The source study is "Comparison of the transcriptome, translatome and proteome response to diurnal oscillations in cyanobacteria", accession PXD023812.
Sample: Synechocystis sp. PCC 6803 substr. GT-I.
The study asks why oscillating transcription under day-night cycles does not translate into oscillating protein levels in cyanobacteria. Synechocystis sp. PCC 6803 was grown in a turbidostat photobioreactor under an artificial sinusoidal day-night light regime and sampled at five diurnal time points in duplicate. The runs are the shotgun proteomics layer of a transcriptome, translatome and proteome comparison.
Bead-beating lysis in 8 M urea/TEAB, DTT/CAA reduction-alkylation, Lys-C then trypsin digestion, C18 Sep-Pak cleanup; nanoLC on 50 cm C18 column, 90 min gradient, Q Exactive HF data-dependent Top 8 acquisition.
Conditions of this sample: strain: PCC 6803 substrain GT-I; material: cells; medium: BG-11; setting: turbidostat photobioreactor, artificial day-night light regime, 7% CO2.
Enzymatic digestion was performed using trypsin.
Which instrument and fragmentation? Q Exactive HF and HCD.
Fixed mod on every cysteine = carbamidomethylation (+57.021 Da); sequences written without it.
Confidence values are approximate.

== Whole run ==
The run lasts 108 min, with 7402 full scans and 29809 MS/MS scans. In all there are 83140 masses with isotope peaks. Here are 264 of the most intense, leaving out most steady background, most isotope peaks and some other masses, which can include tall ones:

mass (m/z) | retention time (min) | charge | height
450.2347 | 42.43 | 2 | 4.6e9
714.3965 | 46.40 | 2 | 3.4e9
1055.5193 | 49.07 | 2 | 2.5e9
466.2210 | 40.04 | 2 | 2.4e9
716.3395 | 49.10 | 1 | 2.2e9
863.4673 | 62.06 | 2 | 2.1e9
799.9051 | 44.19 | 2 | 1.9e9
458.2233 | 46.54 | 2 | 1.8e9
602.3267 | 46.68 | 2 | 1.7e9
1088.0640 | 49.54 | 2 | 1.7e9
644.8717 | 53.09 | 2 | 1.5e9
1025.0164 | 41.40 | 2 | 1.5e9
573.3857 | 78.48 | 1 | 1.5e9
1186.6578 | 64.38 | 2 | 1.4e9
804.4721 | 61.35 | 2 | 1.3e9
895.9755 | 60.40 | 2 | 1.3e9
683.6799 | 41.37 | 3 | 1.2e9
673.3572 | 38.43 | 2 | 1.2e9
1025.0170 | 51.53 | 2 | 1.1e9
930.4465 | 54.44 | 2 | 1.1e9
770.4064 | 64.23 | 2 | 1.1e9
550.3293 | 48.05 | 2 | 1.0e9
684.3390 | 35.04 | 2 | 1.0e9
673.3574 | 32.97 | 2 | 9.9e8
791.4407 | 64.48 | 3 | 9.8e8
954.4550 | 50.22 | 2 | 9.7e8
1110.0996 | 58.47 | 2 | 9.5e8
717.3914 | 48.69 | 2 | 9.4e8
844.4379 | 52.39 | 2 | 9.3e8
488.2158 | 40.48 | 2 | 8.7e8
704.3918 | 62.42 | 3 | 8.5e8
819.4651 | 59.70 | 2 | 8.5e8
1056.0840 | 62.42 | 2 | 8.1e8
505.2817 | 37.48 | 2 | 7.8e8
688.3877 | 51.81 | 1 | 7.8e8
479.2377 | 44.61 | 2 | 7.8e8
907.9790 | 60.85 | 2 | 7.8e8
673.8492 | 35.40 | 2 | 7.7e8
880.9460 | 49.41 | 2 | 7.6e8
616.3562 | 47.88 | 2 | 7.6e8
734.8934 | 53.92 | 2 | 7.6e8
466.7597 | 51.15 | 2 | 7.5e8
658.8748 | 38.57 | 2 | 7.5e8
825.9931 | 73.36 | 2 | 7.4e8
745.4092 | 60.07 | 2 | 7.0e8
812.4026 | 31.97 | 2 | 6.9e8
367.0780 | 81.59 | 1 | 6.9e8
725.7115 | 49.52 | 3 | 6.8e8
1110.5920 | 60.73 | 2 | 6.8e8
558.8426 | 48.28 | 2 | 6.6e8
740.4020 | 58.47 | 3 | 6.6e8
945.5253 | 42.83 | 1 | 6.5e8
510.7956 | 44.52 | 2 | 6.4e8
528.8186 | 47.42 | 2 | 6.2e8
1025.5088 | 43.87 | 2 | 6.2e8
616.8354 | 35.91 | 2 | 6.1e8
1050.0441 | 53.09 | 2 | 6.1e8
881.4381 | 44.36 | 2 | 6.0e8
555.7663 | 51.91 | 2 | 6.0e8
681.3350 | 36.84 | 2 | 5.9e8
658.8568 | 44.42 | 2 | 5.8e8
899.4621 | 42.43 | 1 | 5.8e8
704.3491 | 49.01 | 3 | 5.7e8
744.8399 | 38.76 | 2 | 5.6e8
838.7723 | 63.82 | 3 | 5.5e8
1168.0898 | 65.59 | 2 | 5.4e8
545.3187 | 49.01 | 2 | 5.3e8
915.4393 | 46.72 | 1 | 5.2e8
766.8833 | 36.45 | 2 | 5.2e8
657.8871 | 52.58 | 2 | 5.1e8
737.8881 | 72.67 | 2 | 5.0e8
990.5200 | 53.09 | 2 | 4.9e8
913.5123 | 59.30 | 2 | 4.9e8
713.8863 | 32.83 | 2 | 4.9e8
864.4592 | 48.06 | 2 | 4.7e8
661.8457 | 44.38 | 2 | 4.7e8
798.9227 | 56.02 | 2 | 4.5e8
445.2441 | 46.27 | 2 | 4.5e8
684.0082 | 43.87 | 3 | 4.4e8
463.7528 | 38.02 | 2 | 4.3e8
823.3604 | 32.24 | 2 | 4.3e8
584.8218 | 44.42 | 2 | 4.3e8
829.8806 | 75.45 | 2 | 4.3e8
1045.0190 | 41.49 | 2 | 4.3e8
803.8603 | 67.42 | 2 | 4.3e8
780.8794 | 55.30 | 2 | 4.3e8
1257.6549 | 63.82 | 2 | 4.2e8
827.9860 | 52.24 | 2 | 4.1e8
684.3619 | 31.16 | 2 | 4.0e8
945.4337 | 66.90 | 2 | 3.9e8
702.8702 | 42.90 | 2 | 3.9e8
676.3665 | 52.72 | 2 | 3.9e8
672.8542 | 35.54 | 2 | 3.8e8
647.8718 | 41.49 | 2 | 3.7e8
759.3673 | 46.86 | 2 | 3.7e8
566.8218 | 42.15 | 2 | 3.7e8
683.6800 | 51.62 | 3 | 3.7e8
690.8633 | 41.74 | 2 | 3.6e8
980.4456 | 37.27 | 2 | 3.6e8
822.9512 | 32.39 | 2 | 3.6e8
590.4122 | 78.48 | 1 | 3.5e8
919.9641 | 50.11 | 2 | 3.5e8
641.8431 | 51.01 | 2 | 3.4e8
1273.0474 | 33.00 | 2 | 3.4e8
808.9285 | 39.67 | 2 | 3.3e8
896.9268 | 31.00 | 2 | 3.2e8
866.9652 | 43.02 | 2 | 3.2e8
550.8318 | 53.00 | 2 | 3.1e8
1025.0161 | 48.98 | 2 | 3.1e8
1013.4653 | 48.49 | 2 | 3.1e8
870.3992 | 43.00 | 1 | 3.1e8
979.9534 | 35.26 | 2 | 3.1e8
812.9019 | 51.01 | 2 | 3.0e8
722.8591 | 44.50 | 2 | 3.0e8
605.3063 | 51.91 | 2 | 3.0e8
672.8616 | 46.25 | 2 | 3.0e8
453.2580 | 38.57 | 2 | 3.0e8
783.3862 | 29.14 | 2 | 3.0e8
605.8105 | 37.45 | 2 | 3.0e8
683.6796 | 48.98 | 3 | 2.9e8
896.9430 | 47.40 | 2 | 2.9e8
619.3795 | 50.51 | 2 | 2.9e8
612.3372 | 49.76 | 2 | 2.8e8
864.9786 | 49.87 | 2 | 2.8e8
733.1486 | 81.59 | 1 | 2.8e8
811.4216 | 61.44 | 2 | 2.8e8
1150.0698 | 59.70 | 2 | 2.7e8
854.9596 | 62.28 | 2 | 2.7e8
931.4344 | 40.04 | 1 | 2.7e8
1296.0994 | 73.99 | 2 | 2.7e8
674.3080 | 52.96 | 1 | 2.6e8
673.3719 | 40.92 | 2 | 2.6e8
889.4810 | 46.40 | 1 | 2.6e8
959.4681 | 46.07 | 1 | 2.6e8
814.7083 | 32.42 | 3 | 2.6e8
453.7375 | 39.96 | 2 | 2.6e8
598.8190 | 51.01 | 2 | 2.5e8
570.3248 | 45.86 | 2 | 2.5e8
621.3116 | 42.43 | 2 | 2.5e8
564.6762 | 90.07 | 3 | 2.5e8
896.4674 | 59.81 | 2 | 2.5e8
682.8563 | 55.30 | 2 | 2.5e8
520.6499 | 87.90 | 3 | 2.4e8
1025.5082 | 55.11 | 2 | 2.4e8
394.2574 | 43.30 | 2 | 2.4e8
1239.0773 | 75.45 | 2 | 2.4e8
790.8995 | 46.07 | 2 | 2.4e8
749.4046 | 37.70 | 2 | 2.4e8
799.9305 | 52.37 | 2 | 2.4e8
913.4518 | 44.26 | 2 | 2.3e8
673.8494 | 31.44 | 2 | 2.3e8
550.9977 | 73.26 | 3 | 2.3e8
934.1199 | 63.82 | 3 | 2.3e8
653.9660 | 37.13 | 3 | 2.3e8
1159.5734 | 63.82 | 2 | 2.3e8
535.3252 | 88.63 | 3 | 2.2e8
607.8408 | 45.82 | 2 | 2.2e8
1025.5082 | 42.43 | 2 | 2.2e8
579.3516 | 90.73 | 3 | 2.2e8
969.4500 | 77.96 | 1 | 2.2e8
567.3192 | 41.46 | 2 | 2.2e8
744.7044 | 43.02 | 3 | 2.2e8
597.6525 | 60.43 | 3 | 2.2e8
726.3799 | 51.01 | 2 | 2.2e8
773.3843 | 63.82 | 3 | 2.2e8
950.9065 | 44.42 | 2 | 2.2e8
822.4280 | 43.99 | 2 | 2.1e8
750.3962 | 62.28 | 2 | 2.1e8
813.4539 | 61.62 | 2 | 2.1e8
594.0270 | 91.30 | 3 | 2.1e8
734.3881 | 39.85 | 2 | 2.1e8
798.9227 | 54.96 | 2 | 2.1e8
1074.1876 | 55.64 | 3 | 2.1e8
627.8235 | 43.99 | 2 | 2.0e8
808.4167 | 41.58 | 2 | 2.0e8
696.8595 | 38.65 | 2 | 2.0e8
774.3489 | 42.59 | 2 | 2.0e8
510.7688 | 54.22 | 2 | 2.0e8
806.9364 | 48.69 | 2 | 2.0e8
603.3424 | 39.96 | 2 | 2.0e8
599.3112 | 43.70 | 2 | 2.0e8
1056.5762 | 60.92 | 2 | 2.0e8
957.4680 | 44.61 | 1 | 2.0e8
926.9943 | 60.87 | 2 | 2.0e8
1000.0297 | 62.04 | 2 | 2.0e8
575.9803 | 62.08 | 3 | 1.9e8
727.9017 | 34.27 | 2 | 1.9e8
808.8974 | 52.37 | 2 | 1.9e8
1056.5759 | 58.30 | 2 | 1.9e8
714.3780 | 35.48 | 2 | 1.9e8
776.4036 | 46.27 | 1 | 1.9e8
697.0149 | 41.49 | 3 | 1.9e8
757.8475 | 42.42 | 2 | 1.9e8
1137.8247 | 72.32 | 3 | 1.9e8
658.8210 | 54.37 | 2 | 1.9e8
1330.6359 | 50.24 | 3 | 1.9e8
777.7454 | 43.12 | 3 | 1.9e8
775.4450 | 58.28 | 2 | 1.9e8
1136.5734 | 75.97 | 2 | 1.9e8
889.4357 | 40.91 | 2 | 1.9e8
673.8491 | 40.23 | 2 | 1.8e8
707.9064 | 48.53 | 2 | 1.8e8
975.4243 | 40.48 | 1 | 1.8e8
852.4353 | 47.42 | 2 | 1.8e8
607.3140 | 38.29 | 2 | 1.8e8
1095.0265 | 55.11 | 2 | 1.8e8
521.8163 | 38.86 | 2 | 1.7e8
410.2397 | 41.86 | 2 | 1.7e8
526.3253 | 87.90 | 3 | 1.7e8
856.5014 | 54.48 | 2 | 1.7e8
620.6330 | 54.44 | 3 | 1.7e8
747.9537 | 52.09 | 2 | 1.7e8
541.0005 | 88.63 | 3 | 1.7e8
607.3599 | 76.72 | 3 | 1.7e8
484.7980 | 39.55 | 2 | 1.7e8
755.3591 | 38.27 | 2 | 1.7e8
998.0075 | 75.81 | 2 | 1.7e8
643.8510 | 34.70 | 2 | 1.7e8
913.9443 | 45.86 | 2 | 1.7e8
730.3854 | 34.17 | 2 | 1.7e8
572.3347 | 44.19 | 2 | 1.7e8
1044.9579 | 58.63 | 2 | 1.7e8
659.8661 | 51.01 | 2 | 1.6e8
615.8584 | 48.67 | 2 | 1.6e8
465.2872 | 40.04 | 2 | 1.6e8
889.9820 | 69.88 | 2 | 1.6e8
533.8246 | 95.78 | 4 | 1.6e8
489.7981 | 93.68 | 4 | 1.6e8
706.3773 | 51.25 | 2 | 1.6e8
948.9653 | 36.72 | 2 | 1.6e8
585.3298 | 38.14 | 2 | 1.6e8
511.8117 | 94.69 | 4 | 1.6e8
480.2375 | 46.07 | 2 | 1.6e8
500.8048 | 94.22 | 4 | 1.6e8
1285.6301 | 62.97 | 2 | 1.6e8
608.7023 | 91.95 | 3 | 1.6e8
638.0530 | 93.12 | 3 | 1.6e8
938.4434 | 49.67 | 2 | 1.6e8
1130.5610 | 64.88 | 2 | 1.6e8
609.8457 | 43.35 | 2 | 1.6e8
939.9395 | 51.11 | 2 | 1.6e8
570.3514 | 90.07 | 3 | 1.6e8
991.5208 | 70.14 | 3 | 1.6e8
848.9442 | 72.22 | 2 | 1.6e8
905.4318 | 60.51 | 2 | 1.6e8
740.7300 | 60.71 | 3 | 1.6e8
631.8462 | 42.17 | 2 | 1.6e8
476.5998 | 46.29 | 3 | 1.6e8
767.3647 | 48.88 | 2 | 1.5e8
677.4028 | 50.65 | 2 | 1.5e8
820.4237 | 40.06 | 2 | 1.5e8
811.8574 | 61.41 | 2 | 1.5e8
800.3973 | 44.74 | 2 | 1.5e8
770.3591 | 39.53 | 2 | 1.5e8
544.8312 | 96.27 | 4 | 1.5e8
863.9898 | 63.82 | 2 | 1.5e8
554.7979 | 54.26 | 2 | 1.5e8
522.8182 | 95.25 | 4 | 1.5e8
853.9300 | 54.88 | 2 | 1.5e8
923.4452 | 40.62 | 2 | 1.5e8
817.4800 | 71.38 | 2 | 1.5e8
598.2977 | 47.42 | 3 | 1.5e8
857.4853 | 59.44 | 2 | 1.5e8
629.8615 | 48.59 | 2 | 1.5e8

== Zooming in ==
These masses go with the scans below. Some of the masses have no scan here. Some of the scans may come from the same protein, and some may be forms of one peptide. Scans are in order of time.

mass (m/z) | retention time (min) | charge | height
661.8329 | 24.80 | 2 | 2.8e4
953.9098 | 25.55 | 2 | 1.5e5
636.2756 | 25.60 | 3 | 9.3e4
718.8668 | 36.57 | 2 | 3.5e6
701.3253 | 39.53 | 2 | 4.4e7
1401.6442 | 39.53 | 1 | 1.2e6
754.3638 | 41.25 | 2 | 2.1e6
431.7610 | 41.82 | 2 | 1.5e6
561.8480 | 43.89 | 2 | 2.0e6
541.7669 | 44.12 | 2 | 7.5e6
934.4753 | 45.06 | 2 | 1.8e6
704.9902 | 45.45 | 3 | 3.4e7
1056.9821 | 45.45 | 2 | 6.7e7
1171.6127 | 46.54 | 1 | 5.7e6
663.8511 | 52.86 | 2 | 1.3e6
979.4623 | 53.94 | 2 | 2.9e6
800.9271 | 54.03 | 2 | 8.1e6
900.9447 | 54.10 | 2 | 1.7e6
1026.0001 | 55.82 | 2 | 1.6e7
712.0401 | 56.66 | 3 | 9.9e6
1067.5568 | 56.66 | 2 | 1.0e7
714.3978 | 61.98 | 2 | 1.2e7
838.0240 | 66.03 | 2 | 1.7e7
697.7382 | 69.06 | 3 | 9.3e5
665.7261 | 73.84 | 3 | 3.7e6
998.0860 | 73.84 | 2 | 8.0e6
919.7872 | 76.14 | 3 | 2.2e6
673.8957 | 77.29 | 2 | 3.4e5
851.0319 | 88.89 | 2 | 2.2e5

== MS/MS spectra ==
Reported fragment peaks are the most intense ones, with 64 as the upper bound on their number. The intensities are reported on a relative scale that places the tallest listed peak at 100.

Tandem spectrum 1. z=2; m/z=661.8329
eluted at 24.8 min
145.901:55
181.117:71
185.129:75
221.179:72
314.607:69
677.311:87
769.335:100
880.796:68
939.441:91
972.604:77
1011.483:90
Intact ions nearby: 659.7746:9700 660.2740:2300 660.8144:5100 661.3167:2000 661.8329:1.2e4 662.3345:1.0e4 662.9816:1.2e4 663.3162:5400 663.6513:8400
What it could be:
- LAQAAVEQSYDK (probable, 90%)
From: Proline--tRNA ligase (proS, P73942)
Matched peaks: 769.335 y6, 939.441 y8, 185.129 b2

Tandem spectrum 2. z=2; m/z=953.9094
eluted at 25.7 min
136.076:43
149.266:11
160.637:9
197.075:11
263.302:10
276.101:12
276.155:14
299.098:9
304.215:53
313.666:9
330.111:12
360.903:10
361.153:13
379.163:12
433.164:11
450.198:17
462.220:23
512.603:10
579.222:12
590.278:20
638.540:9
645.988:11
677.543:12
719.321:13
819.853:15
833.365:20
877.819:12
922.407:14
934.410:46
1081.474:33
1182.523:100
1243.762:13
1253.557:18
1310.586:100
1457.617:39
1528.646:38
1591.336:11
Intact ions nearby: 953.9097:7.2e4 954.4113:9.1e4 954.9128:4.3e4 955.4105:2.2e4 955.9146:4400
What it could be:
- YSQAM[Oxidation]GATFTNEQGEEK (confident, 99%)
From: Proline--tRNA ligase (proS, P73942)
Matched peaks: 1182.523 y10, 1310.586 y12, 934.410 y8, 136.076 imm. Y, 1457.617 y13, 1528.646 y14, 1081.474 y9, 462.220 y4, 833.365 y7, 590.278 y5, 1253.557 y11, 450.198 b4, 819.853 y15-H2O++, 276.155 y2, 719.321 y6, 361.153 b3-H2O, 379.163 b3, 276.101 internal AM[Oxidation]G, 579.222 b5-H2O

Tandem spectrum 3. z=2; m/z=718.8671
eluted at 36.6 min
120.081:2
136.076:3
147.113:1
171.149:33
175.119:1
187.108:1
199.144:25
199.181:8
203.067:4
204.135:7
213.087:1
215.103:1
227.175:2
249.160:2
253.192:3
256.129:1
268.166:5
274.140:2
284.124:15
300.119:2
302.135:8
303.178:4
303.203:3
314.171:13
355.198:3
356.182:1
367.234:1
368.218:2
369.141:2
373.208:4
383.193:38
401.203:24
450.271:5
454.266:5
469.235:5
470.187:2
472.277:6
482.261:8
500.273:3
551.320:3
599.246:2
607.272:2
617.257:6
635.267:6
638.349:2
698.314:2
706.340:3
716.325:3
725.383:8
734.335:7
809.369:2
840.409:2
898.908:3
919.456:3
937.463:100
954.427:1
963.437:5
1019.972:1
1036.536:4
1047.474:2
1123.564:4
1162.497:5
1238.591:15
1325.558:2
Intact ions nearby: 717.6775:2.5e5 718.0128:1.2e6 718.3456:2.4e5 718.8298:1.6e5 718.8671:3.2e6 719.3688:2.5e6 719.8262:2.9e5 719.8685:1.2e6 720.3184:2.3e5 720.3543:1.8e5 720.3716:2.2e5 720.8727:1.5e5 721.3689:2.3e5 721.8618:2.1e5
What it could be:
- VVDSVPDSSTFVGK (confident, 99%)
From: Sll1049 protein (sll1049, P72653)
Matched peaks: 937.463 y9, 383.193 b4-H2O, 171.149 a2, 199.144 b2, 401.203 b4, 284.124 internal VDS-H2O, 1238.591 y12, 314.171 b3, 482.261 b5-H2O, 302.135 internal VDS, 725.383 y7, 204.135 y2, 635.267 internal PDSSTF, 472.277 a5, 450.271 y4, 469.235 y9++, 1123.564 y11, 203.067 internal DS, 1036.536 y10, 373.208 a4, 919.456 y9-H2O, 500.273 b5, 303.203 y3, 551.320 y5, 300.119 internal PDS, 840.409 y8, 638.349 y6, 120.081 imm. F, 215.103 internal VD, 213.087 internal PD, 147.113 y1, 187.108 y2-NH3

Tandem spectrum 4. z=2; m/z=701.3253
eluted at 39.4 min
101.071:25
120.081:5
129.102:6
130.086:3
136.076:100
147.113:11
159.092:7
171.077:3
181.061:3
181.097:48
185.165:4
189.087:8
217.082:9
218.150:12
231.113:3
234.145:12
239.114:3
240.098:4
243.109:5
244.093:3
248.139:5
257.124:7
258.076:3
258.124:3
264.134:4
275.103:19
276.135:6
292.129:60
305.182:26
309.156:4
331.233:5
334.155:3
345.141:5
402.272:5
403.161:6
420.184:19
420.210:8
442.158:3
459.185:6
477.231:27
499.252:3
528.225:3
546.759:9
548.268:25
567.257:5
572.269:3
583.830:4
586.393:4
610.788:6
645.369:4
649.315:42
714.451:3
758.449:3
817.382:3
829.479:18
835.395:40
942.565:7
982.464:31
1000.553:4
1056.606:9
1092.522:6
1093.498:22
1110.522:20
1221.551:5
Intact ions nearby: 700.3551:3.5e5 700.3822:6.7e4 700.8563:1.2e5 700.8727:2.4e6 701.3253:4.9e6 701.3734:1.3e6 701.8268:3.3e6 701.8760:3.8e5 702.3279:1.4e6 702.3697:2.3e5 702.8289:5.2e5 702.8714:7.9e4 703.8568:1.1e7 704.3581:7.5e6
What it could be:
- YQQFWTAGN[Deamidated]ASK (confident, 99%)
From: Fructose-bisphosphate aldolase class 2 (fbaA, Q55664)
Matched peaks: 136.076 imm. Y, 292.129 b2, 649.315 y7, 835.395 y8, 982.464 y9, 477.231 y5, 305.182 y3, 548.268 y6, 101.071 imm. Q, 1093.498 y10-NH3, 1110.522 y10, 420.184 b3, 275.103 b2-NH3, 234.145 y2, 147.113 y1, 546.759 y10-H2O++, 420.210 y4, 257.124 internal QQ, 159.092 imm. W, 276.135 internal QF, 610.788 y11-H2O++, 1092.522 y10-H2O, 403.161 b3-NH3, 129.102 y1-H2O, 1221.551 y11-NH3, 248.139 internal QF-CO, 567.257 b4, 345.141 internal TAGN[Deamidated], 120.081 imm. F, 264.134 a2, 130.086 y1-NH3, 334.155 internal FW, 244.093 internal AGN[Deamidated], 817.382 y8-H2O

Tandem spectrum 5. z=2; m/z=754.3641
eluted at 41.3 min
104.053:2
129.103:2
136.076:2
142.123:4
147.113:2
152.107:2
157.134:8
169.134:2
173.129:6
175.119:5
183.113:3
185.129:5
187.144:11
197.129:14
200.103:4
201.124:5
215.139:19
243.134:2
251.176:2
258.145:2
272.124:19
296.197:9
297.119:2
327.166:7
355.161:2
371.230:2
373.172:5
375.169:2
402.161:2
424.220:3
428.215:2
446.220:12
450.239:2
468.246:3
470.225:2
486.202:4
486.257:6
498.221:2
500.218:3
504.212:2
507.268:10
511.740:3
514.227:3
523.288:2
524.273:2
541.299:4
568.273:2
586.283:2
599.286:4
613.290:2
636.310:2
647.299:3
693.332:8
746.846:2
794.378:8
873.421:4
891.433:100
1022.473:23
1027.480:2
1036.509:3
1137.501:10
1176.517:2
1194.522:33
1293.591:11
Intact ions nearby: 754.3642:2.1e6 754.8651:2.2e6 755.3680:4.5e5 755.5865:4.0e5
What it could be:
- LTVGDMPTGEGGFAR (confident, 99%)
From: Sll1940 protein (sll1940, P73080)
Matched peaks: 891.433 y9, 1194.522 y12, 1022.473 y10, 272.124 internal VGD, 215.139 b2, 197.129 b2-H2O, 446.220 y9++, 187.144 a2, 1293.591 y13, 1137.501 y11, 507.268 y5, 296.197 b3-H2O, 693.332 y7, 794.378 y8, 173.129 internal TV-CO, 486.257 b5, 201.124 internal TV, 175.119 y1, 373.172 internal TVGD, 599.286 b6-H2O, 873.421 y9-H2O, 511.740 y10++, 468.246 b5-H2O, 647.299 y13++, 183.113 internal TV-H2O, 104.053 imm. M, 636.310 y6, 258.145 internal TVG, 371.230 b4, 1176.517 y12-H2O

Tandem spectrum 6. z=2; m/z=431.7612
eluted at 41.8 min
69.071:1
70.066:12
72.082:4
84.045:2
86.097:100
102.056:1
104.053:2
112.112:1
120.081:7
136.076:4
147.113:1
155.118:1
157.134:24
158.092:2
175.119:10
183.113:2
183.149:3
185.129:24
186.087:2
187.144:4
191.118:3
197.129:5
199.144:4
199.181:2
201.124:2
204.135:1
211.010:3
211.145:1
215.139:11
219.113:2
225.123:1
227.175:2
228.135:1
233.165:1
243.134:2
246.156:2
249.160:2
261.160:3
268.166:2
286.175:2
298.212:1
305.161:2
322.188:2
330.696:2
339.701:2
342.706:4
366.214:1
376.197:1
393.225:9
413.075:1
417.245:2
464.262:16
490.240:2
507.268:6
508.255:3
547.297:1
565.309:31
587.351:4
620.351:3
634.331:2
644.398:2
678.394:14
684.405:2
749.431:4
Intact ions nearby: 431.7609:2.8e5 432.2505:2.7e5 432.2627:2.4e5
What it could be:
- LAITAAFR (confident, 99%)
From: Fructose-bisphosphate aldolase class 2 (fbaA, Q55664)
Matched peaks: 86.097 imm. L/I, 565.309 y5, 157.134 a2, 185.129 b2, 464.262 y4, 678.394 y6, 215.139 internal IT, 175.119 y1, 393.225 y3, 120.081 imm. F, 197.129 internal IT-H2O, 187.144 internal IT-CO, 749.431 y7, 191.118 internal AF-CO, 305.161 y2-NH3, 268.166 internal AIT-H2O, 322.188 y2, 219.113 internal AF, 286.175 internal AIT, 339.701 y6++, 158.092 y1-NH3, 330.696 y6-H2O++, 376.197 y3-NH3, 547.297 y5-H2O, 298.212 b3, 366.214 y7-H2O++

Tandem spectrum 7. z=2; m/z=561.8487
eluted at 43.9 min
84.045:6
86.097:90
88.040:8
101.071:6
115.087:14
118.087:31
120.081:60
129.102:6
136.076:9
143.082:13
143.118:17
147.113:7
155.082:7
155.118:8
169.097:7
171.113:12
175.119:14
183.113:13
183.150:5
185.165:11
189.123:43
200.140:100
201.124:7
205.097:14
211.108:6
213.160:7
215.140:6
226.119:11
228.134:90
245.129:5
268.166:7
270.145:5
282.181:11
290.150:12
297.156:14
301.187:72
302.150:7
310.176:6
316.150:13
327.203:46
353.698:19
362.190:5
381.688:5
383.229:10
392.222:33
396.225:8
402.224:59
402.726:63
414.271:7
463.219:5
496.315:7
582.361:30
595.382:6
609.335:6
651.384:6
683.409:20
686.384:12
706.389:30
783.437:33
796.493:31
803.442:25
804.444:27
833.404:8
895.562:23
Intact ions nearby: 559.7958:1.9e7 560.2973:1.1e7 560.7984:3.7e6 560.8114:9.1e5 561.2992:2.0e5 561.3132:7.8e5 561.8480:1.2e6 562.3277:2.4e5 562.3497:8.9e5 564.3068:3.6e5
What it could be:
- NLVITPALPGK (confident, 99%)
From: Sll0325 protein (sll0325, Q55634)
Matched peaks: 200.140 a2, 228.134 b2, 86.097 imm. L/I, 301.187 y3, 327.203 b3, 796.493 y8, 582.361 y6, 895.562 y9, 683.409 y7, 185.165 internal LV-CO, 282.181 internal PAL, 383.229 internal ITPA, 414.271 y4, 155.082 internal PG, 496.315 y10-NH3++, 213.160 internal LV, 268.166 internal LPG, 147.113 y1, 169.097 internal PA, 129.102 y1-H2O, 211.108 b2-NH3, 215.140 internal IT, 310.176 b3-NH3, 270.145 internal TPA
Apparently also in the isolation window: FGLPPGTIYR/2 at m/z 560.81, with 175.119 y1, 205.097 b2, 609.335 y5, 706.389 y6, 783.437 b8, 803.442 y7

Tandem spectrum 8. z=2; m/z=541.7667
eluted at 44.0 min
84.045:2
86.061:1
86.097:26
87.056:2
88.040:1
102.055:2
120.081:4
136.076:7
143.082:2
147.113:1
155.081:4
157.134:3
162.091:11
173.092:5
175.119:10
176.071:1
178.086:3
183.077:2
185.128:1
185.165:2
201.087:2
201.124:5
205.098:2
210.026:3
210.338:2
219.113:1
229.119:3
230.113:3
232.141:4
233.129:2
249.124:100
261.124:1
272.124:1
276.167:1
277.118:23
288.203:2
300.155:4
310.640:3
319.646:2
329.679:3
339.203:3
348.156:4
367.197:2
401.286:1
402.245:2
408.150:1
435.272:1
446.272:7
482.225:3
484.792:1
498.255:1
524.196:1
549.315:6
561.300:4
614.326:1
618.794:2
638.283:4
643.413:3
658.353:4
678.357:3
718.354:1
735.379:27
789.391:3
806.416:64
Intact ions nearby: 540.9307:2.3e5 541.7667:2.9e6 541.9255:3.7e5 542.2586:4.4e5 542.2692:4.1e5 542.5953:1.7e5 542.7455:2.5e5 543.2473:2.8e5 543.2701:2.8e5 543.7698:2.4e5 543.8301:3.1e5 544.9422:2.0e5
What it could be:
- [Delta:H(2)C(2)]-SYAGENFLR (possible, 55%)
From: Fructose-bisphosphate aldolase class 2 (fbaA, Q55664), if the peptide is right
Matched peaks: 249.124 a2, 806.416 y7, 735.379 y6, 86.097 imm. L/I, 277.118 b2, 175.119 y1, 136.076 imm. Y, 549.315 y4, 120.081 imm. F, 348.156 b3, 678.357 y5, 789.391 y7-NH3, 102.055 imm. E, 84.045 imm. E-H2O, 288.203 y2, 87.056 imm. N, 86.061 a1, 435.272 y3, 718.354 y6-NH3

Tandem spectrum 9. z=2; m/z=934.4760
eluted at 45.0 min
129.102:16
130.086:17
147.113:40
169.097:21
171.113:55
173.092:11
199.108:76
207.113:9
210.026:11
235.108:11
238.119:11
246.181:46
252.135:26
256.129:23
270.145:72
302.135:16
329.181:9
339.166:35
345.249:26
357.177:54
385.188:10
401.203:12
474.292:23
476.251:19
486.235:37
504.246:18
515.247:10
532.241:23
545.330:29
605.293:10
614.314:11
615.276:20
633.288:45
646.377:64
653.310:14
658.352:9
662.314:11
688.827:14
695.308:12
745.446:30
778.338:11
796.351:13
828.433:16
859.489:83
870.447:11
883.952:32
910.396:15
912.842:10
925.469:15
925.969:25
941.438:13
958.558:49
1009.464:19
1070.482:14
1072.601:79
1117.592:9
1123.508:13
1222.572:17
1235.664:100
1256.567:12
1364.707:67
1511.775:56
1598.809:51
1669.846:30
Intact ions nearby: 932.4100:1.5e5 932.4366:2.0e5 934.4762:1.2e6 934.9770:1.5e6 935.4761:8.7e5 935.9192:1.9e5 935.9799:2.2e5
What it could be:
- TPASFEYNVNVTAEVVK (confident, 99%)
From: Fructose-bisphosphate aldolase class 2 (fbaA, Q55664)
Matched peaks: 1235.664 y11, 859.489 y8, 1072.601 y10, 199.108 b2, 270.145 b3, 1364.707 y12, 646.377 y6, 1511.775 y13, 171.113 a2, 357.177 b4, 1598.809 y14, 958.558 y9, 246.181 y2, 633.288 b6, 147.113 y1, 486.235 b5-H2O, 339.166 b4-H2O, 883.952 y16++, 1669.846 y15, 745.446 y7, 545.330 y5, 252.135 b3-H2O, 345.249 y3, 925.969 precursor-NH3++, 532.241 internal PASFE, 256.129 internal PAS, 474.292 y4, 169.097 internal PA, 615.276 b6-H2O, 1009.464 b9, 476.251 a5, 504.246 b5, 1222.572 b11, 130.086 y1-NH3, 302.135 internal TAE, 129.102 y1-H2O, 910.396 b8, 925.469 precursor-H2O++, 1123.508 b10, 796.351 b7, 401.203 internal VTAE, 695.308 internal PASFEY, 778.338 b7-H2O, 173.092 internal TA, 235.108 internal SF, 238.119 internal PAS-H2O, 605.293 a6, 207.113 internal SF-CO, 329.181 a4

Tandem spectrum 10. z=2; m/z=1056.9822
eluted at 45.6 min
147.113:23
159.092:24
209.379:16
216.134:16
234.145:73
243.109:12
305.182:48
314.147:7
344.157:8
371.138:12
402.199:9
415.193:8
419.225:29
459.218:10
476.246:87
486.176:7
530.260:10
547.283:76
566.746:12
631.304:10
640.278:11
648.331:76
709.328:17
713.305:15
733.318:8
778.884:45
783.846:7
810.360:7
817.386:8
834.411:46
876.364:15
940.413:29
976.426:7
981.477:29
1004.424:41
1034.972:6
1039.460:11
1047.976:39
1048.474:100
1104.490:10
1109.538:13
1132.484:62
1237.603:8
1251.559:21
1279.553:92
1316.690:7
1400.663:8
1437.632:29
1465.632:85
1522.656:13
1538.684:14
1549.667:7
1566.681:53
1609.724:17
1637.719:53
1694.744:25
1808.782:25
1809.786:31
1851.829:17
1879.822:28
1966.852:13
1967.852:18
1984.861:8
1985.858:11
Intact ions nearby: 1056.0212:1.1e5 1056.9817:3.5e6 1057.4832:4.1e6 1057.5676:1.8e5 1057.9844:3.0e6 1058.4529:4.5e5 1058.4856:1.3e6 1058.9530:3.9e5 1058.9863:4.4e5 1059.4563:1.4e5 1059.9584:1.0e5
Relative to scan 4, this peptide measures about 711.31 Da heavier. Recurring here: scan 4's y1, y2 and y3.
What it could be:
- [Gln->pyro-Glu]-QVCADRYQQFWTAGNASK (confident, 99%)
From: Fructose-bisphosphate aldolase class 2 (fbaA, Q55664)
Matched peaks: 1048.474 precursor-NH3++, 1279.553 b10, 476.246 y5, 1465.632 b11, 648.331 y7, 547.283 y6, 234.145 y2, 1132.484 b9, 1637.719 b13, 1566.681 b12, 305.182 y3, 834.411 y8, 778.884 y13++, 1004.424 b8, 1047.976 precursor-H2O++, 1809.786 b15 13C, 981.477 y9, 419.225 y4, 940.413 b16++, 1437.632 a11, 1879.822 b16, 1694.744 b14, 1808.782 b15, 159.092 imm. W, 147.113 y1, 1251.559 a10, 1967.852 b17 13C, 1609.724 a13, 1851.829 a16, 216.134 y2-H2O, 713.305 b6, 876.364 b7, 1538.684 a12, 1109.538 y10, 1966.852 b17, 243.109 internal AGN, 371.138 b3, 566.746 b9++, 640.278 b10++, 631.304 y7-NH3, 1104.490 a9, 459.218 y5-NH3, 530.260 y6-NH3, 402.199 y4-NH3, 817.386 y8-NH3, 1400.663 y12, 733.318 b11++, 1237.603 y11, 344.157 internal TAGN, 810.360 b13-H2O++, 976.426 a8, 1549.667 b12-NH3, 783.846 b12++, 314.147 internal AGNA

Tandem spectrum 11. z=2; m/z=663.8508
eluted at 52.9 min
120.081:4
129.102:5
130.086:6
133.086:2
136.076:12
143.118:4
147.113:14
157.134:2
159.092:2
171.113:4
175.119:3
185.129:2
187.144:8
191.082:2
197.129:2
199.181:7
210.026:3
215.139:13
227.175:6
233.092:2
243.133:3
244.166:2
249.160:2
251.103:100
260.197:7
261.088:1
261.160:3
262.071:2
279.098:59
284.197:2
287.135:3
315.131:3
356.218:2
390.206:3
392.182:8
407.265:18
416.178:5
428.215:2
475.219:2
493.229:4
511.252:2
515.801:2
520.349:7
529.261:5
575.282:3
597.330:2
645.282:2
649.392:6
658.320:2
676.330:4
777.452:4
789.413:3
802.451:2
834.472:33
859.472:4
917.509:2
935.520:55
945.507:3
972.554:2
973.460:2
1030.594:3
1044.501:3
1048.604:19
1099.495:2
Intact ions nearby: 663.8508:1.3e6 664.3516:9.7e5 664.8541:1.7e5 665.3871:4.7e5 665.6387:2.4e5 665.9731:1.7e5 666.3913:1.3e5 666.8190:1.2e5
What it could be:
- DYLTGQEIFLK (confident, 99%)
From: Molybdenum cofactor biosynthesis bifunctional protein (moaC/mobA, Q55370)
Matched peaks: 251.103 a2, 279.098 b2, 935.520 y8, 834.472 y7, 1048.604 y9, 407.265 y3, 147.113 y1, 215.139 internal LT, 136.076 imm. Y, 392.182 b3, 187.144 internal LT-CO, 260.197 y2, 520.349 y4, 649.392 y5, 130.086 y1-NH3, 416.178 internal TGQE, 129.102 y1-H2O, 120.081 imm. F, 777.452 y6, 493.229 b4, 315.131 internal GQE, 287.135 internal TGQ, 261.160 internal IF, 243.133 internal EI, 1030.594 y9-H2O, 428.215 internal GQEI, 515.801 y9-H2O++, 597.330 y10-H2O++, 197.129 internal LT-H2O, 475.219 b4-H2O, 917.509 y8-H2O, 261.088 b2-H2O

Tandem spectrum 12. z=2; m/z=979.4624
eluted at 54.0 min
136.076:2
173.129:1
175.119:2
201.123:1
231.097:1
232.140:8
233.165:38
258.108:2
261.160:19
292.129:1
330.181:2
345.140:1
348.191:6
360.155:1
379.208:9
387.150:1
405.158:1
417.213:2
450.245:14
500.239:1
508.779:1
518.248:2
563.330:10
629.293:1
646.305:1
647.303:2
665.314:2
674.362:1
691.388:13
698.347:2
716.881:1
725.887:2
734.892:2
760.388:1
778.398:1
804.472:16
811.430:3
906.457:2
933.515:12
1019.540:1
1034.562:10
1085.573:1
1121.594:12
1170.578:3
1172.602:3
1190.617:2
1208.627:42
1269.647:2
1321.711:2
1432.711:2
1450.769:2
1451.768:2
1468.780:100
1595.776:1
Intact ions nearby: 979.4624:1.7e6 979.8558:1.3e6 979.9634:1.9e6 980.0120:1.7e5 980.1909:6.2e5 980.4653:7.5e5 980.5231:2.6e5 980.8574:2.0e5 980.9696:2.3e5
What it could be:
- SIPREDIPFDVYYQTD (probable, 90%)
From: Circadian clock oscillator protein KaiA (kaiA, P74644)
Matched peaks: 811.430 b7, 1170.578 b10, 136.076 imm. Y, 698.347 b6, 1269.647 b11, 1432.711 b12, 201.123 b2, 345.140 y3-H2O, 173.129 a2, 1595.776 b13

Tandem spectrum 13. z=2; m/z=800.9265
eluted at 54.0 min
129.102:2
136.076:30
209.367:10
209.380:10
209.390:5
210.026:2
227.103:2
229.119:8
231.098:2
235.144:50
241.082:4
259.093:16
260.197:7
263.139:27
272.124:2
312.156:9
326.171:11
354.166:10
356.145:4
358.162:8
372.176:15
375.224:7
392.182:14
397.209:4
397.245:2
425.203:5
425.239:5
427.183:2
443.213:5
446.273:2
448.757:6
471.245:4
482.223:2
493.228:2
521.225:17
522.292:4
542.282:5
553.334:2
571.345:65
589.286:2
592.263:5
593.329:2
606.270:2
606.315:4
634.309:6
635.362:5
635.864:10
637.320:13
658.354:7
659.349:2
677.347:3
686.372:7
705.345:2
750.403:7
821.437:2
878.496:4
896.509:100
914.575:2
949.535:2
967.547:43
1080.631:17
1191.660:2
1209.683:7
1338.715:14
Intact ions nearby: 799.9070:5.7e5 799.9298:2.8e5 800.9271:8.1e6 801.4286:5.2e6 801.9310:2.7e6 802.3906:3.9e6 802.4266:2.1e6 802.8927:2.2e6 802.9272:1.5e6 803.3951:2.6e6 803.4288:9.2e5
What it could be:
- YVEELAPLDPVDLK (confident, 99%)
From: Sll1049 protein (sll1049, P72653)
Matched peaks: 896.509 y8, 571.345 y5, 235.144 a2, 967.547 y9, 136.076 imm. Y, 263.139 b2, 521.225 b4, 1080.631 y10, 259.093 internal EE, 372.176 internal EEL, 392.182 b3, 1338.715 y12, 637.320 internal PLDPVD, 326.171 internal PLD, 354.166 internal EEL-H2O, 312.156 internal DPV, 358.162 internal VEE, 229.119 internal VE, 260.197 y2, 1209.683 y11, 375.224 y3, 686.372 y6, 634.309 b5, 448.757 y8++, 425.239 internal LDPV, 443.213 internal EELA, 397.209 internal APLD, 606.315 a5, 522.292 internal PLDPV, 878.496 y8-H2O, 471.245 internal VEEL, 241.082 internal EE-H2O, 677.347 a6, 705.345 b6, 553.334 y5-H2O, 949.535 y9-H2O, 231.098 internal EE-CO, 1191.660 y11-H2O, 129.102 y1-H2O, 427.183 internal DPVD, 493.228 a4

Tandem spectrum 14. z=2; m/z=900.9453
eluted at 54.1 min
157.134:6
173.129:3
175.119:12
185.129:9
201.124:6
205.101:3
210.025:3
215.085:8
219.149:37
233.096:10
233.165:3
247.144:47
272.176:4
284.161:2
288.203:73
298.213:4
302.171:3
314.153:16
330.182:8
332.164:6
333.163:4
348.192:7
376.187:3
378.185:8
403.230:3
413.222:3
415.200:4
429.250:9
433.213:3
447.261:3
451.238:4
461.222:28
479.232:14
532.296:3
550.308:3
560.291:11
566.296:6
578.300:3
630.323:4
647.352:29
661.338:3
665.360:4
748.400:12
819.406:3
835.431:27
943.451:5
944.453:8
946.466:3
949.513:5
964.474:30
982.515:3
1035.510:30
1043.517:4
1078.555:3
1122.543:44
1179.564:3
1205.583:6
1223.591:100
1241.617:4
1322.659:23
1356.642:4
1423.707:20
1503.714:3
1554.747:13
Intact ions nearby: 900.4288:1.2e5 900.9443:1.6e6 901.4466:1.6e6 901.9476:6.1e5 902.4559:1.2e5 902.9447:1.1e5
What it could be:
- FVMTVTSAESTPFDIR (confident, 99%)
From: Sll0756 protein (sll0756, Q55623)
Matched peaks: 1223.591 y11, 288.203 y2, 247.144 b2, 1122.543 y10, 219.149 a2, 1035.510 y9, 964.474 y8, 647.352 y5, 461.222 b4-H2O, 835.431 y7, 1322.659 y12, 1423.707 y13, 314.153 internal VMT-H2O, 479.232 b4, 1554.747 y14, 175.119 y1, 748.400 y6, 560.291 b5-H2O, 233.096 internal MT, 215.085 internal MT-H2O, 378.185 b3, 201.124 internal TV, 332.164 internal VMT, 1205.583 y11-H2O, 630.323 y5-NH3, 451.238 a4, 205.101 internal MT-CO, 946.466 y8-H2O, 550.308 a5, 403.230 y3, 173.129 internal TV-CO, 578.300 b5, 302.171 internal TVT, 661.338 b6-H2O, 433.213 internal MTVT, 376.187 internal FDI, 819.406 b8-H2O, 284.161 internal TVT-H2O

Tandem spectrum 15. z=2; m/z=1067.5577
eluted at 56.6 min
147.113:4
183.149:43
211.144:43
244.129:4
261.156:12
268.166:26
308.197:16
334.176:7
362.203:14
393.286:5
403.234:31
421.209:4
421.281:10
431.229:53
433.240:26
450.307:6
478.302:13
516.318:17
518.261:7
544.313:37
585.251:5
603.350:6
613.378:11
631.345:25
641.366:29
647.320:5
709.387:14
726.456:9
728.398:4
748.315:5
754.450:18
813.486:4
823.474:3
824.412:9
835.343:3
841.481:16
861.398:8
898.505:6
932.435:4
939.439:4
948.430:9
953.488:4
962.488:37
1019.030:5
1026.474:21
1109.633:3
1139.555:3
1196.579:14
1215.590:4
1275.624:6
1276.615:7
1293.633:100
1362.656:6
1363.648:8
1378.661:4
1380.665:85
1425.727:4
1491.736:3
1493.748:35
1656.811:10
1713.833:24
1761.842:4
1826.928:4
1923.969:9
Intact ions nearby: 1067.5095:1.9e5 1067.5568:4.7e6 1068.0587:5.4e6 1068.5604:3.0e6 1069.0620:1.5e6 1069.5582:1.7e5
What it could be:
- PLPLGYISPGISDDYIATNK (confident, 99%)
From: Proline--tRNA ligase (proS, P73942)
Matched peaks: 1293.633 y12, 1380.665 y13, 431.229 internal PLGY, 183.149 a2, 211.144 b2, 544.313 internal PLGYI, 962.488 y18++, 1493.748 y14, 641.366 b6, 268.166 internal PLG, 433.240 y4, 631.345 internal PLGYIS, 1713.833 y16, 1026.474 y9, 754.450 b7, 308.197 b3, 841.481 b8, 362.203 y3, 1196.579 y11, 709.387 y6, 478.302 b5, 261.156 y2, 421.281 b4, 1656.811 y15, 1923.969 y18, 824.412 y7, 726.456 a7, 1363.648 y13-NH3, 1276.615 y12-NH3, 334.176 internal LGY, 1362.656 y13-H2O, 1275.624 y12-H2O, 450.307 a5, 393.286 a4, 1019.030 y19++, 647.320 y12++, 585.251 internal PGISDD, 939.439 y8, 147.113 y1, 953.488 y18-H2O++, 1425.727 b14, 244.129 y2-NH3, 421.209 internal GYIS, 1826.928 y17, 813.486 a8, 823.474 b8-H2O, 1139.555 y10

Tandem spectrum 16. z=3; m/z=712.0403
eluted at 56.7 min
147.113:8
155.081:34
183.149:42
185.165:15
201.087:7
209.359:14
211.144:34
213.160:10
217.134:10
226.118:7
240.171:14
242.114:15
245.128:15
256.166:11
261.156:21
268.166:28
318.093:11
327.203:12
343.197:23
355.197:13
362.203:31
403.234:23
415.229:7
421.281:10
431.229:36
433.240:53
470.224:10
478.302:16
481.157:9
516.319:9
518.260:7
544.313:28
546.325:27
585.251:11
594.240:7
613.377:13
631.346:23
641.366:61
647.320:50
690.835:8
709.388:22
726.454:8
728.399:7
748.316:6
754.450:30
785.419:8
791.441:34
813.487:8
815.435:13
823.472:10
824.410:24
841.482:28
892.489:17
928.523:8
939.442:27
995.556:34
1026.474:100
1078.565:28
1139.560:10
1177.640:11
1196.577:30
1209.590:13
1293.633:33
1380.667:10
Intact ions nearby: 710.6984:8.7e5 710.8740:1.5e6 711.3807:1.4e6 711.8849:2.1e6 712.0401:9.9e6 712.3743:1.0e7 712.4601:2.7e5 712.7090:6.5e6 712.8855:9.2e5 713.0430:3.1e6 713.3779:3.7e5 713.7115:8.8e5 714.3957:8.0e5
Same neutral mass as scan 15, at another charge and at about the same time. Shared peaks include that scan's y7, y8, y9, y10, y11, y12, y12++ and y13.
What it could be:
- PLPLGYISPGISDDYIATNK (confident, 99%)
From: Proline--tRNA ligase (proS, P73942)
Matched peaks: 1026.474 y9, 641.366 b6, 433.240 y4, 647.320 y12++, 183.149 a2, 431.229 internal PLGY, 155.081 internal PG, 211.144 b2, 995.556 b10, 1293.633 y12, 362.203 y3, 754.450 b7, 1196.577 y11, 268.166 internal PLG, 841.482 b8, 544.313 internal PLGYI, 546.325 y5, 939.442 y8, 824.410 y7, 631.346 internal PLGYIS, 709.388 y6, 261.156 y2, 478.302 b5, 242.114 internal SPG, 355.197 y6++, 318.093 internal SDD, 585.251 internal PGISDD, 1139.560 y10, 470.224 y8++, 823.472 b8-H2O, 1380.667 y13, 421.281 b4, 481.157 internal SDDY, 813.487 a8, 726.454 a7, 690.835 y13++, 147.113 y1, 415.229 y4-H2O

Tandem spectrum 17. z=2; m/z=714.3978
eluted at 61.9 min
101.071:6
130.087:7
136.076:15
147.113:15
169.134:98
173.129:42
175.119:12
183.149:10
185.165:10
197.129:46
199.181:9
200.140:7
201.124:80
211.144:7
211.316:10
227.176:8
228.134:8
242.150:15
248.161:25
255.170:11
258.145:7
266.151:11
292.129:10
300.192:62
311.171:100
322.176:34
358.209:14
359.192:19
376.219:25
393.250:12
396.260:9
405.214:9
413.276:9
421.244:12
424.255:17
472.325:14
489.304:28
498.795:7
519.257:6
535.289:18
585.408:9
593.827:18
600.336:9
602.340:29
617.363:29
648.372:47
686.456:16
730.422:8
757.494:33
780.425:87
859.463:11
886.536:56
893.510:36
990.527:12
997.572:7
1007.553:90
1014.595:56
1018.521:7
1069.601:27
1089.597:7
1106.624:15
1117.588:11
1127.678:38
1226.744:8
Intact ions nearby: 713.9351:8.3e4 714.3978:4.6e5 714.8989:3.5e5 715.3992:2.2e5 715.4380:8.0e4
What it could be:
- [Gln->pyro-Glu]-QLPVNLYQIQTK (confident, 99%)
From: Proline--tRNA ligase (proS, P73942)
Matched peaks: 311.171 internal PVN, 1007.553 y8, 780.425 y6, 648.372 b6, 197.129 a2, 893.510 y7, 322.176 b3, 617.363 y5, 602.340 y10++, 489.304 y4, 376.219 y3, 248.161 y2, 359.192 y3-NH3, 535.289 b5, 593.827 y10-NH3++, 424.255 internal LPVN, 136.076 imm. Y, 147.113 y1, 242.150 internal QI, 1106.624 y9, 358.209 y3-H2O, 421.244 b4, 990.527 y8-NH3, 393.250 a4, 183.149 internal LP-CO, 292.129 internal YQ, 405.214 internal LYQ, 600.336 y5-NH3, 228.134 internal NL, 200.140 internal NL-CO, 211.144 internal LP, 1089.597 y9-NH3, 130.087 y1-NH3, 519.257 internal NLYQ, 101.071 imm. Q
Apparently also in the isolation window: SLVLQEATLALLR/2 at m/z 713.93, with 175.119 y1, 201.124 b2, 300.192 b3, 413.276 b4, 472.325 y4, 585.408 y5, 686.456 y6, 757.494 y7, 886.536 y8, 1014.595 y9, 1127.678 y10, 1226.744 y11

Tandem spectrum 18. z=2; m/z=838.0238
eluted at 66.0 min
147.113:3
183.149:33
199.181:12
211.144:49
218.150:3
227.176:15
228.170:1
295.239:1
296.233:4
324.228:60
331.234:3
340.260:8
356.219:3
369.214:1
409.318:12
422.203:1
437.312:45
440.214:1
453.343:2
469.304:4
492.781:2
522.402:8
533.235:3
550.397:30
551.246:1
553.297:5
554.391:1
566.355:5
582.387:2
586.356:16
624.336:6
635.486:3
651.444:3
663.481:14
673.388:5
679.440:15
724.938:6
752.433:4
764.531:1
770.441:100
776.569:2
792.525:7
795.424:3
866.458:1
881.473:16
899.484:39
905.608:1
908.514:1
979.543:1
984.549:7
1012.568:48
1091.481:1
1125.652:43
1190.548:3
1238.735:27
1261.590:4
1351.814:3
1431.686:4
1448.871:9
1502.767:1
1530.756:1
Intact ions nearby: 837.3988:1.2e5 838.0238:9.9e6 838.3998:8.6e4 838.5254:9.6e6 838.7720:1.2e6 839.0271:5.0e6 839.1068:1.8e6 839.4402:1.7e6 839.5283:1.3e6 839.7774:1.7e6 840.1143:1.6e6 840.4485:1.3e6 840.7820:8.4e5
What it could be:
- LLPIILLEPSPSALAK (confident, 99%)
From: Circadian clock oscillator protein KaiA (kaiA, P74644)
Matched peaks: 770.441 y8, 324.228 b3, 211.144 internal LP, 1012.568 y10, 437.312 b4, 1125.652 y11, 899.484 y9, 183.149 internal LP-CO, 550.397 b5, 1238.735 y12, 881.473 y9-H2O, 586.356 y6, 679.440 internal PIILLE, 227.176 b2, 663.481 b6, 409.318 a4, 199.181 a2, 1448.871 y14, 522.402 a5, 340.260 internal IIL, 724.938 y14++, 553.297 internal PSPSAL, 673.388 y7, 469.304 internal ILLE, 752.433 y8-H2O, 296.233 a3, 331.234 y3, 218.150 y2, 356.219 internal LLE, 1351.814 y13, 147.113 y1, 635.486 a6, 453.343 internal IILL, 776.569 b7, 440.214 internal PSPSA, 905.608 b8, 369.214 internal PSAL

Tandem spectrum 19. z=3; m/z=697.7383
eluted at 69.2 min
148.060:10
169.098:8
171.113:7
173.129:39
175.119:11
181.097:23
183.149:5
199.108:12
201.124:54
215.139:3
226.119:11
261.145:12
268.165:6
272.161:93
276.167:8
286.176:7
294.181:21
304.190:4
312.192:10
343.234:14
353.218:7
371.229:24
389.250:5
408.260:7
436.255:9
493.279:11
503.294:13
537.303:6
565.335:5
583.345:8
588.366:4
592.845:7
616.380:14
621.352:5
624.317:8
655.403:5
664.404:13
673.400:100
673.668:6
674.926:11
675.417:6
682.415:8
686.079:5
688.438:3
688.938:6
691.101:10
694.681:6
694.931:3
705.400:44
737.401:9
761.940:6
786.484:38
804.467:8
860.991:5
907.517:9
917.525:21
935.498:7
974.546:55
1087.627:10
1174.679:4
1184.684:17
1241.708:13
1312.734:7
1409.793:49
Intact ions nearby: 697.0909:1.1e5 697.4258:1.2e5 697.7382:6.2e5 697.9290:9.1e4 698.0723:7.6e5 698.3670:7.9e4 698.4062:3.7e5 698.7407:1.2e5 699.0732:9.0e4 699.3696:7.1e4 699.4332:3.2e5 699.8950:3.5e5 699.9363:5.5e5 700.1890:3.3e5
What it could be:
- TVAVPTIPAGPLGMLGINITR (confident, 99%)
From: Sll0756 protein (sll0756, Q55623)
Matched peaks: 673.400 y6, 272.161 b3, 974.546 y9, 201.124 b2, 1409.793 y14, 705.400 y14++, 173.129 a2, 786.484 y7, 371.229 b4, 181.097 internal PT-H2O, 294.181 internal PTI-H2O, 917.525 y8, 1184.684 y11, 343.234 a4, 616.380 y5, 503.294 y4, 664.404 b7-H2O, 1241.708 y12, 199.108 internal PT, 175.119 y1, 226.119 internal PAG, 493.279 internal PAGPLG, 1087.627 y10, 312.192 internal PTI, 907.517 b10, 436.255 internal PAGPL, 276.167 y2, 169.098 internal PA, 682.415 b7, 171.113 internal VA, 1312.734 y13, 592.845 y11++, 353.218 b4-H2O, 268.165 internal AVP, 761.940 y15++, 537.303 internal PTIPAG, 860.991 y17++, 389.250 y3, 621.352 y12++, 1174.679 b13, 215.139 internal TI

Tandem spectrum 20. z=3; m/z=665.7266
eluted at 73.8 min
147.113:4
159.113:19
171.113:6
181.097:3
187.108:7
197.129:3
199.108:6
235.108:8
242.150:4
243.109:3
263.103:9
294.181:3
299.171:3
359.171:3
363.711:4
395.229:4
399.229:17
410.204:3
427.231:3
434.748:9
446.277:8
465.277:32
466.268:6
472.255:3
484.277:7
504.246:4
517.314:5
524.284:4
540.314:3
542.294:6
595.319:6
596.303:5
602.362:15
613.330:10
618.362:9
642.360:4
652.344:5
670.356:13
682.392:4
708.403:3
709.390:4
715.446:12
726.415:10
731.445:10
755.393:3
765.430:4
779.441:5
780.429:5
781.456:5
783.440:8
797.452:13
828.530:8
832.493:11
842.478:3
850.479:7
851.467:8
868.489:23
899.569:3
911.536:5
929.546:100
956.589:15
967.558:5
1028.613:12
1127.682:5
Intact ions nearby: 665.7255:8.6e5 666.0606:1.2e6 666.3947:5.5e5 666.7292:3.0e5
What it could be:
- SVQNLAIAAVVPTLTAWIK (confident, 99%)
From: Proline--tRNA ligase (proS, P73942)
Matched peaks: 929.546 y8, 465.277 y8++, 868.489 b9, 159.113 a2, 670.356 internal PTLTAW, 797.452 b8, 1028.613 y9, 832.493 y7, 731.445 y6, 613.330 b6, 726.415 b7, 618.362 y5, 851.467 b9-NH3, 446.277 y3, 187.108 b2, 484.277 internal PTLTA, 850.479 b9-H2O, 595.319 b6-H2O, 542.294 b5, 171.113 internal AV, 199.108 internal PT, 967.558 b10, 517.314 y4, 779.441 b8-H2O, 911.536 y8-H2O, 596.303 b6-NH3, 780.429 b8-NH3, 1127.682 y10, 242.150 internal AAV, 709.390 b7-NH3, 147.113 y1, 524.284 b5-H2O, 243.109 internal QN, 299.171 internal NLA, 708.403 b7-H2O, 181.097 internal PT-H2O, 197.129 internal VP, 472.255 internal LTAW, 427.231 internal QNLA, 359.171 internal TAW

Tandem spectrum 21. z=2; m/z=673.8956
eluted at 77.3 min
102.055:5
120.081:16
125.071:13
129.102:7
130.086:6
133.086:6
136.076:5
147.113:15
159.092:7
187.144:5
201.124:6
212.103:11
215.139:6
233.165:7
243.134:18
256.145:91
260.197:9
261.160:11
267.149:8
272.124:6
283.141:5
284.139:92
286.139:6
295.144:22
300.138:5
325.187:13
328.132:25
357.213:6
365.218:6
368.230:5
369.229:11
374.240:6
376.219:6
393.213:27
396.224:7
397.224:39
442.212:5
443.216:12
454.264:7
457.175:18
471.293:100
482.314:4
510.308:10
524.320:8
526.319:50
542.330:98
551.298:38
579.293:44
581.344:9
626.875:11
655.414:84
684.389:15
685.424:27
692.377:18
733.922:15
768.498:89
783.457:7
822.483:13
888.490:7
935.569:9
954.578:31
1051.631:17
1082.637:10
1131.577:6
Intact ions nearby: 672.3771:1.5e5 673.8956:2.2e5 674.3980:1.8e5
What it could be:
- [Gln->pyro-Glu]-QALPWLLAPNLK (confident, 99%)
From: tRNA (cytidine/uridine-2'-O-)-methyltransferase TrmJ (trmJ, Q55896)
Matched peaks: 471.293 y4, 542.330 y5, 284.139 internal PW, 256.145 internal PW-CO, 768.498 y7, 655.414 y6, 526.319 y9++, 579.293 b5, 397.224 internal LPW, 551.298 a5, 954.578 y8, 393.213 b4, 692.377 b6, 1051.631 y9, 147.113 y1, 325.187 internal PNL, 212.103 internal PN, 510.308 internal LPWL, 260.197 y2, 581.344 internal PWLLA, 129.102 y1-H2O, 159.092 imm. W, 396.224 internal LAPN, 454.264 y4-NH3, 130.086 y1-NH3, 374.240 y3, 365.218 a4, 357.213 y3-NH3, 283.141 internal APN

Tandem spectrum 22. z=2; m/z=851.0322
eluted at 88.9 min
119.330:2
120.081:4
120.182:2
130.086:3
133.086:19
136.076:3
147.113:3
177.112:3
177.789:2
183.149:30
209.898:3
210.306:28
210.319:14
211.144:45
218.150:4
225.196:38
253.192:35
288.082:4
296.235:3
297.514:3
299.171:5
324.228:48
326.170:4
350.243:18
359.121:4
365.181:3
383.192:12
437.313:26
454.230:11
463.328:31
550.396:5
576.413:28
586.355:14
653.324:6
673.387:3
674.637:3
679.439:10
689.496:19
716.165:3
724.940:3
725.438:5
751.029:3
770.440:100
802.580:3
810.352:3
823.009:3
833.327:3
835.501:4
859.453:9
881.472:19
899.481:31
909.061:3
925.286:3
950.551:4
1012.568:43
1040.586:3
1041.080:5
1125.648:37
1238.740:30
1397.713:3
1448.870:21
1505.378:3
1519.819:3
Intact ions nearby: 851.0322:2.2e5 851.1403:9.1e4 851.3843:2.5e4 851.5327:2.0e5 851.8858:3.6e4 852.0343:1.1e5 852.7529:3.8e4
Against scan 18, this peptide measures about 26.02 Da heavier. The peaks in common include that scan's y7, y8, y9, y10, y11, y12, y14 and y14++. Shifted by that mass: scan 18's b2 to 253.192, b3 to 350.243, b4 to 463.328, b5 to 576.413, b6 to 689.496.
What it could be:
- [Delta:H(2)C(2)]-LLPIILLEPSPSALAK (probable, 85%)
From: Circadian clock oscillator protein KaiA (kaiA, P74644)
Matched peaks: 770.440 y8, 324.228 internal LPI, 211.144 internal LP, 1012.568 y10, 225.196 a2, 1125.648 y11, 253.192 b2, 463.328 b4, 899.481 y9, 1238.740 y12, 183.149 internal LP-CO, 576.413 b5, 437.313 internal LPII, 1448.870 y14, 689.496 b6, 881.472 y9-H2O, 350.243 b3, 586.355 y6, 679.439 internal PIILLE, 550.396 internal PIILL, 725.438 y14++ 13C, 218.150 y2, 147.113 y1, 673.387 y7, 724.940 y14++, 130.086 y1-NH3, 802.580 b7

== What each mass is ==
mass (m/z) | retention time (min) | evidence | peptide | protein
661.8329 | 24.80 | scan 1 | LAQAAVEQSYDK | proS
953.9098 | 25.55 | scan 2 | YSQAM[Oxidation]GATFTNEQGEEK | proS
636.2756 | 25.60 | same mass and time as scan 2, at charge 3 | YSQAM[Oxidation]GATFTNEQGEEK | proS
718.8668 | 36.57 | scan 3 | VVDSVPDSSTFVGK | Sll1049 protein (P72653)
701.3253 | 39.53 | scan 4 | YQQFWTAGN[Deamidated]ASK | fbaA
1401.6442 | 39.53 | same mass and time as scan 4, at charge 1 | YQQFWTAGN[Deamidated]ASK | fbaA
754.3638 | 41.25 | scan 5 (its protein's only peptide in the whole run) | LTVGDMPTGEGGFAR | Sll1940 protein (P73080) (rests on one peptide)
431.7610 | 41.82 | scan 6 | LAITAAFR | fbaA
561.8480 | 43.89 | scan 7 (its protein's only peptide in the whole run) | NLVITPALPGK | Sll0325 protein (Q55634) (rests on one peptide)
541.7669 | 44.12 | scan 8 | [Delta:H(2)C(2)]-SYAGENFLR (uncertain) | fbaA, if the peptide is right
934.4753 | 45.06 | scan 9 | TPASFEYNVNVTAEVVK | fbaA
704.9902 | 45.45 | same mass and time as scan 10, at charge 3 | [Gln->pyro-Glu]-QVCADRYQQFWTAGNASK | fbaA
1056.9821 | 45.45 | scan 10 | [Gln->pyro-Glu]-QVCADRYQQFWTAGNASK | fbaA
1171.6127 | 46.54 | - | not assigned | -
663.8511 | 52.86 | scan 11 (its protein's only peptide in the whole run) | DYLTGQEIFLK | moaC/mobA (rests on one peptide)
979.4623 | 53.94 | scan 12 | SIPREDIPFDVYYQTD | kaiA
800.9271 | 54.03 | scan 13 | YVEELAPLDPVDLK | Sll1049 protein (P72653)
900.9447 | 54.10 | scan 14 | FVMTVTSAESTPFDIR | Sll0756 protein (Q55623)
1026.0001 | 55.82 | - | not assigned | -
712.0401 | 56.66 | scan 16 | PLPLGYISPGISDDYIATNK | proS
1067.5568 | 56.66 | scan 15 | PLPLGYISPGISDDYIATNK | proS
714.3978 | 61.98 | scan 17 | [Gln->pyro-Glu]-QLPVNLYQIQTK | proS
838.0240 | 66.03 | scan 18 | LLPIILLEPSPSALAK | kaiA
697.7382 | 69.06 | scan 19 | TVAVPTIPAGPLGMLGINITR | Sll0756 protein (Q55623)
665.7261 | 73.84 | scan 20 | SVQNLAIAAVVPTLTAWIK | proS
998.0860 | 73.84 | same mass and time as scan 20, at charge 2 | SVQNLAIAAVVPTLTAWIK | proS
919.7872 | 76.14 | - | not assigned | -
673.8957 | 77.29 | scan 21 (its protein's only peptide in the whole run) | [Gln->pyro-Glu]-QALPWLLAPNLK | trmJ (rests on one peptide)
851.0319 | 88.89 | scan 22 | [Delta:H(2)C(2)]-LLPIILLEPSPSALAK | kaiA

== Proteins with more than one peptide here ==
- Scans 1, 2, 15, 16, 17 and 20: 5 peptides of Proline--tRNA ligase (proS, P73942). These scans cover residues 130-141, 346-365, 449-465, 479-490 and 579-597 of its 603 residues.
- Scans 3 and 13: 2 peptides of Sll1049 protein (sll1049, P72653). These scans cover residues 4-17 and 265-278 of its 564 residues.
- Scans 4, 6, 9 and 10: 4 peptides of Fructose-bisphosphate aldolase class 2 (fbaA, Q55664). These scans cover residues 114-130, 282-289 and 314-331 of its 359 residues. Scan 8 may belong here too.
- Scans 12, 18 and 22: 2 peptides of Circadian clock oscillator protein KaiA (kaiA, P74644). These scans cover residues 74-89 and 284-299 of its 299 residues.
- Scans 14 and 19: 2 peptides of Sll0756 protein (sll0756, Q55623). These scans cover residues 85-105 and 123-138 of its 202 residues.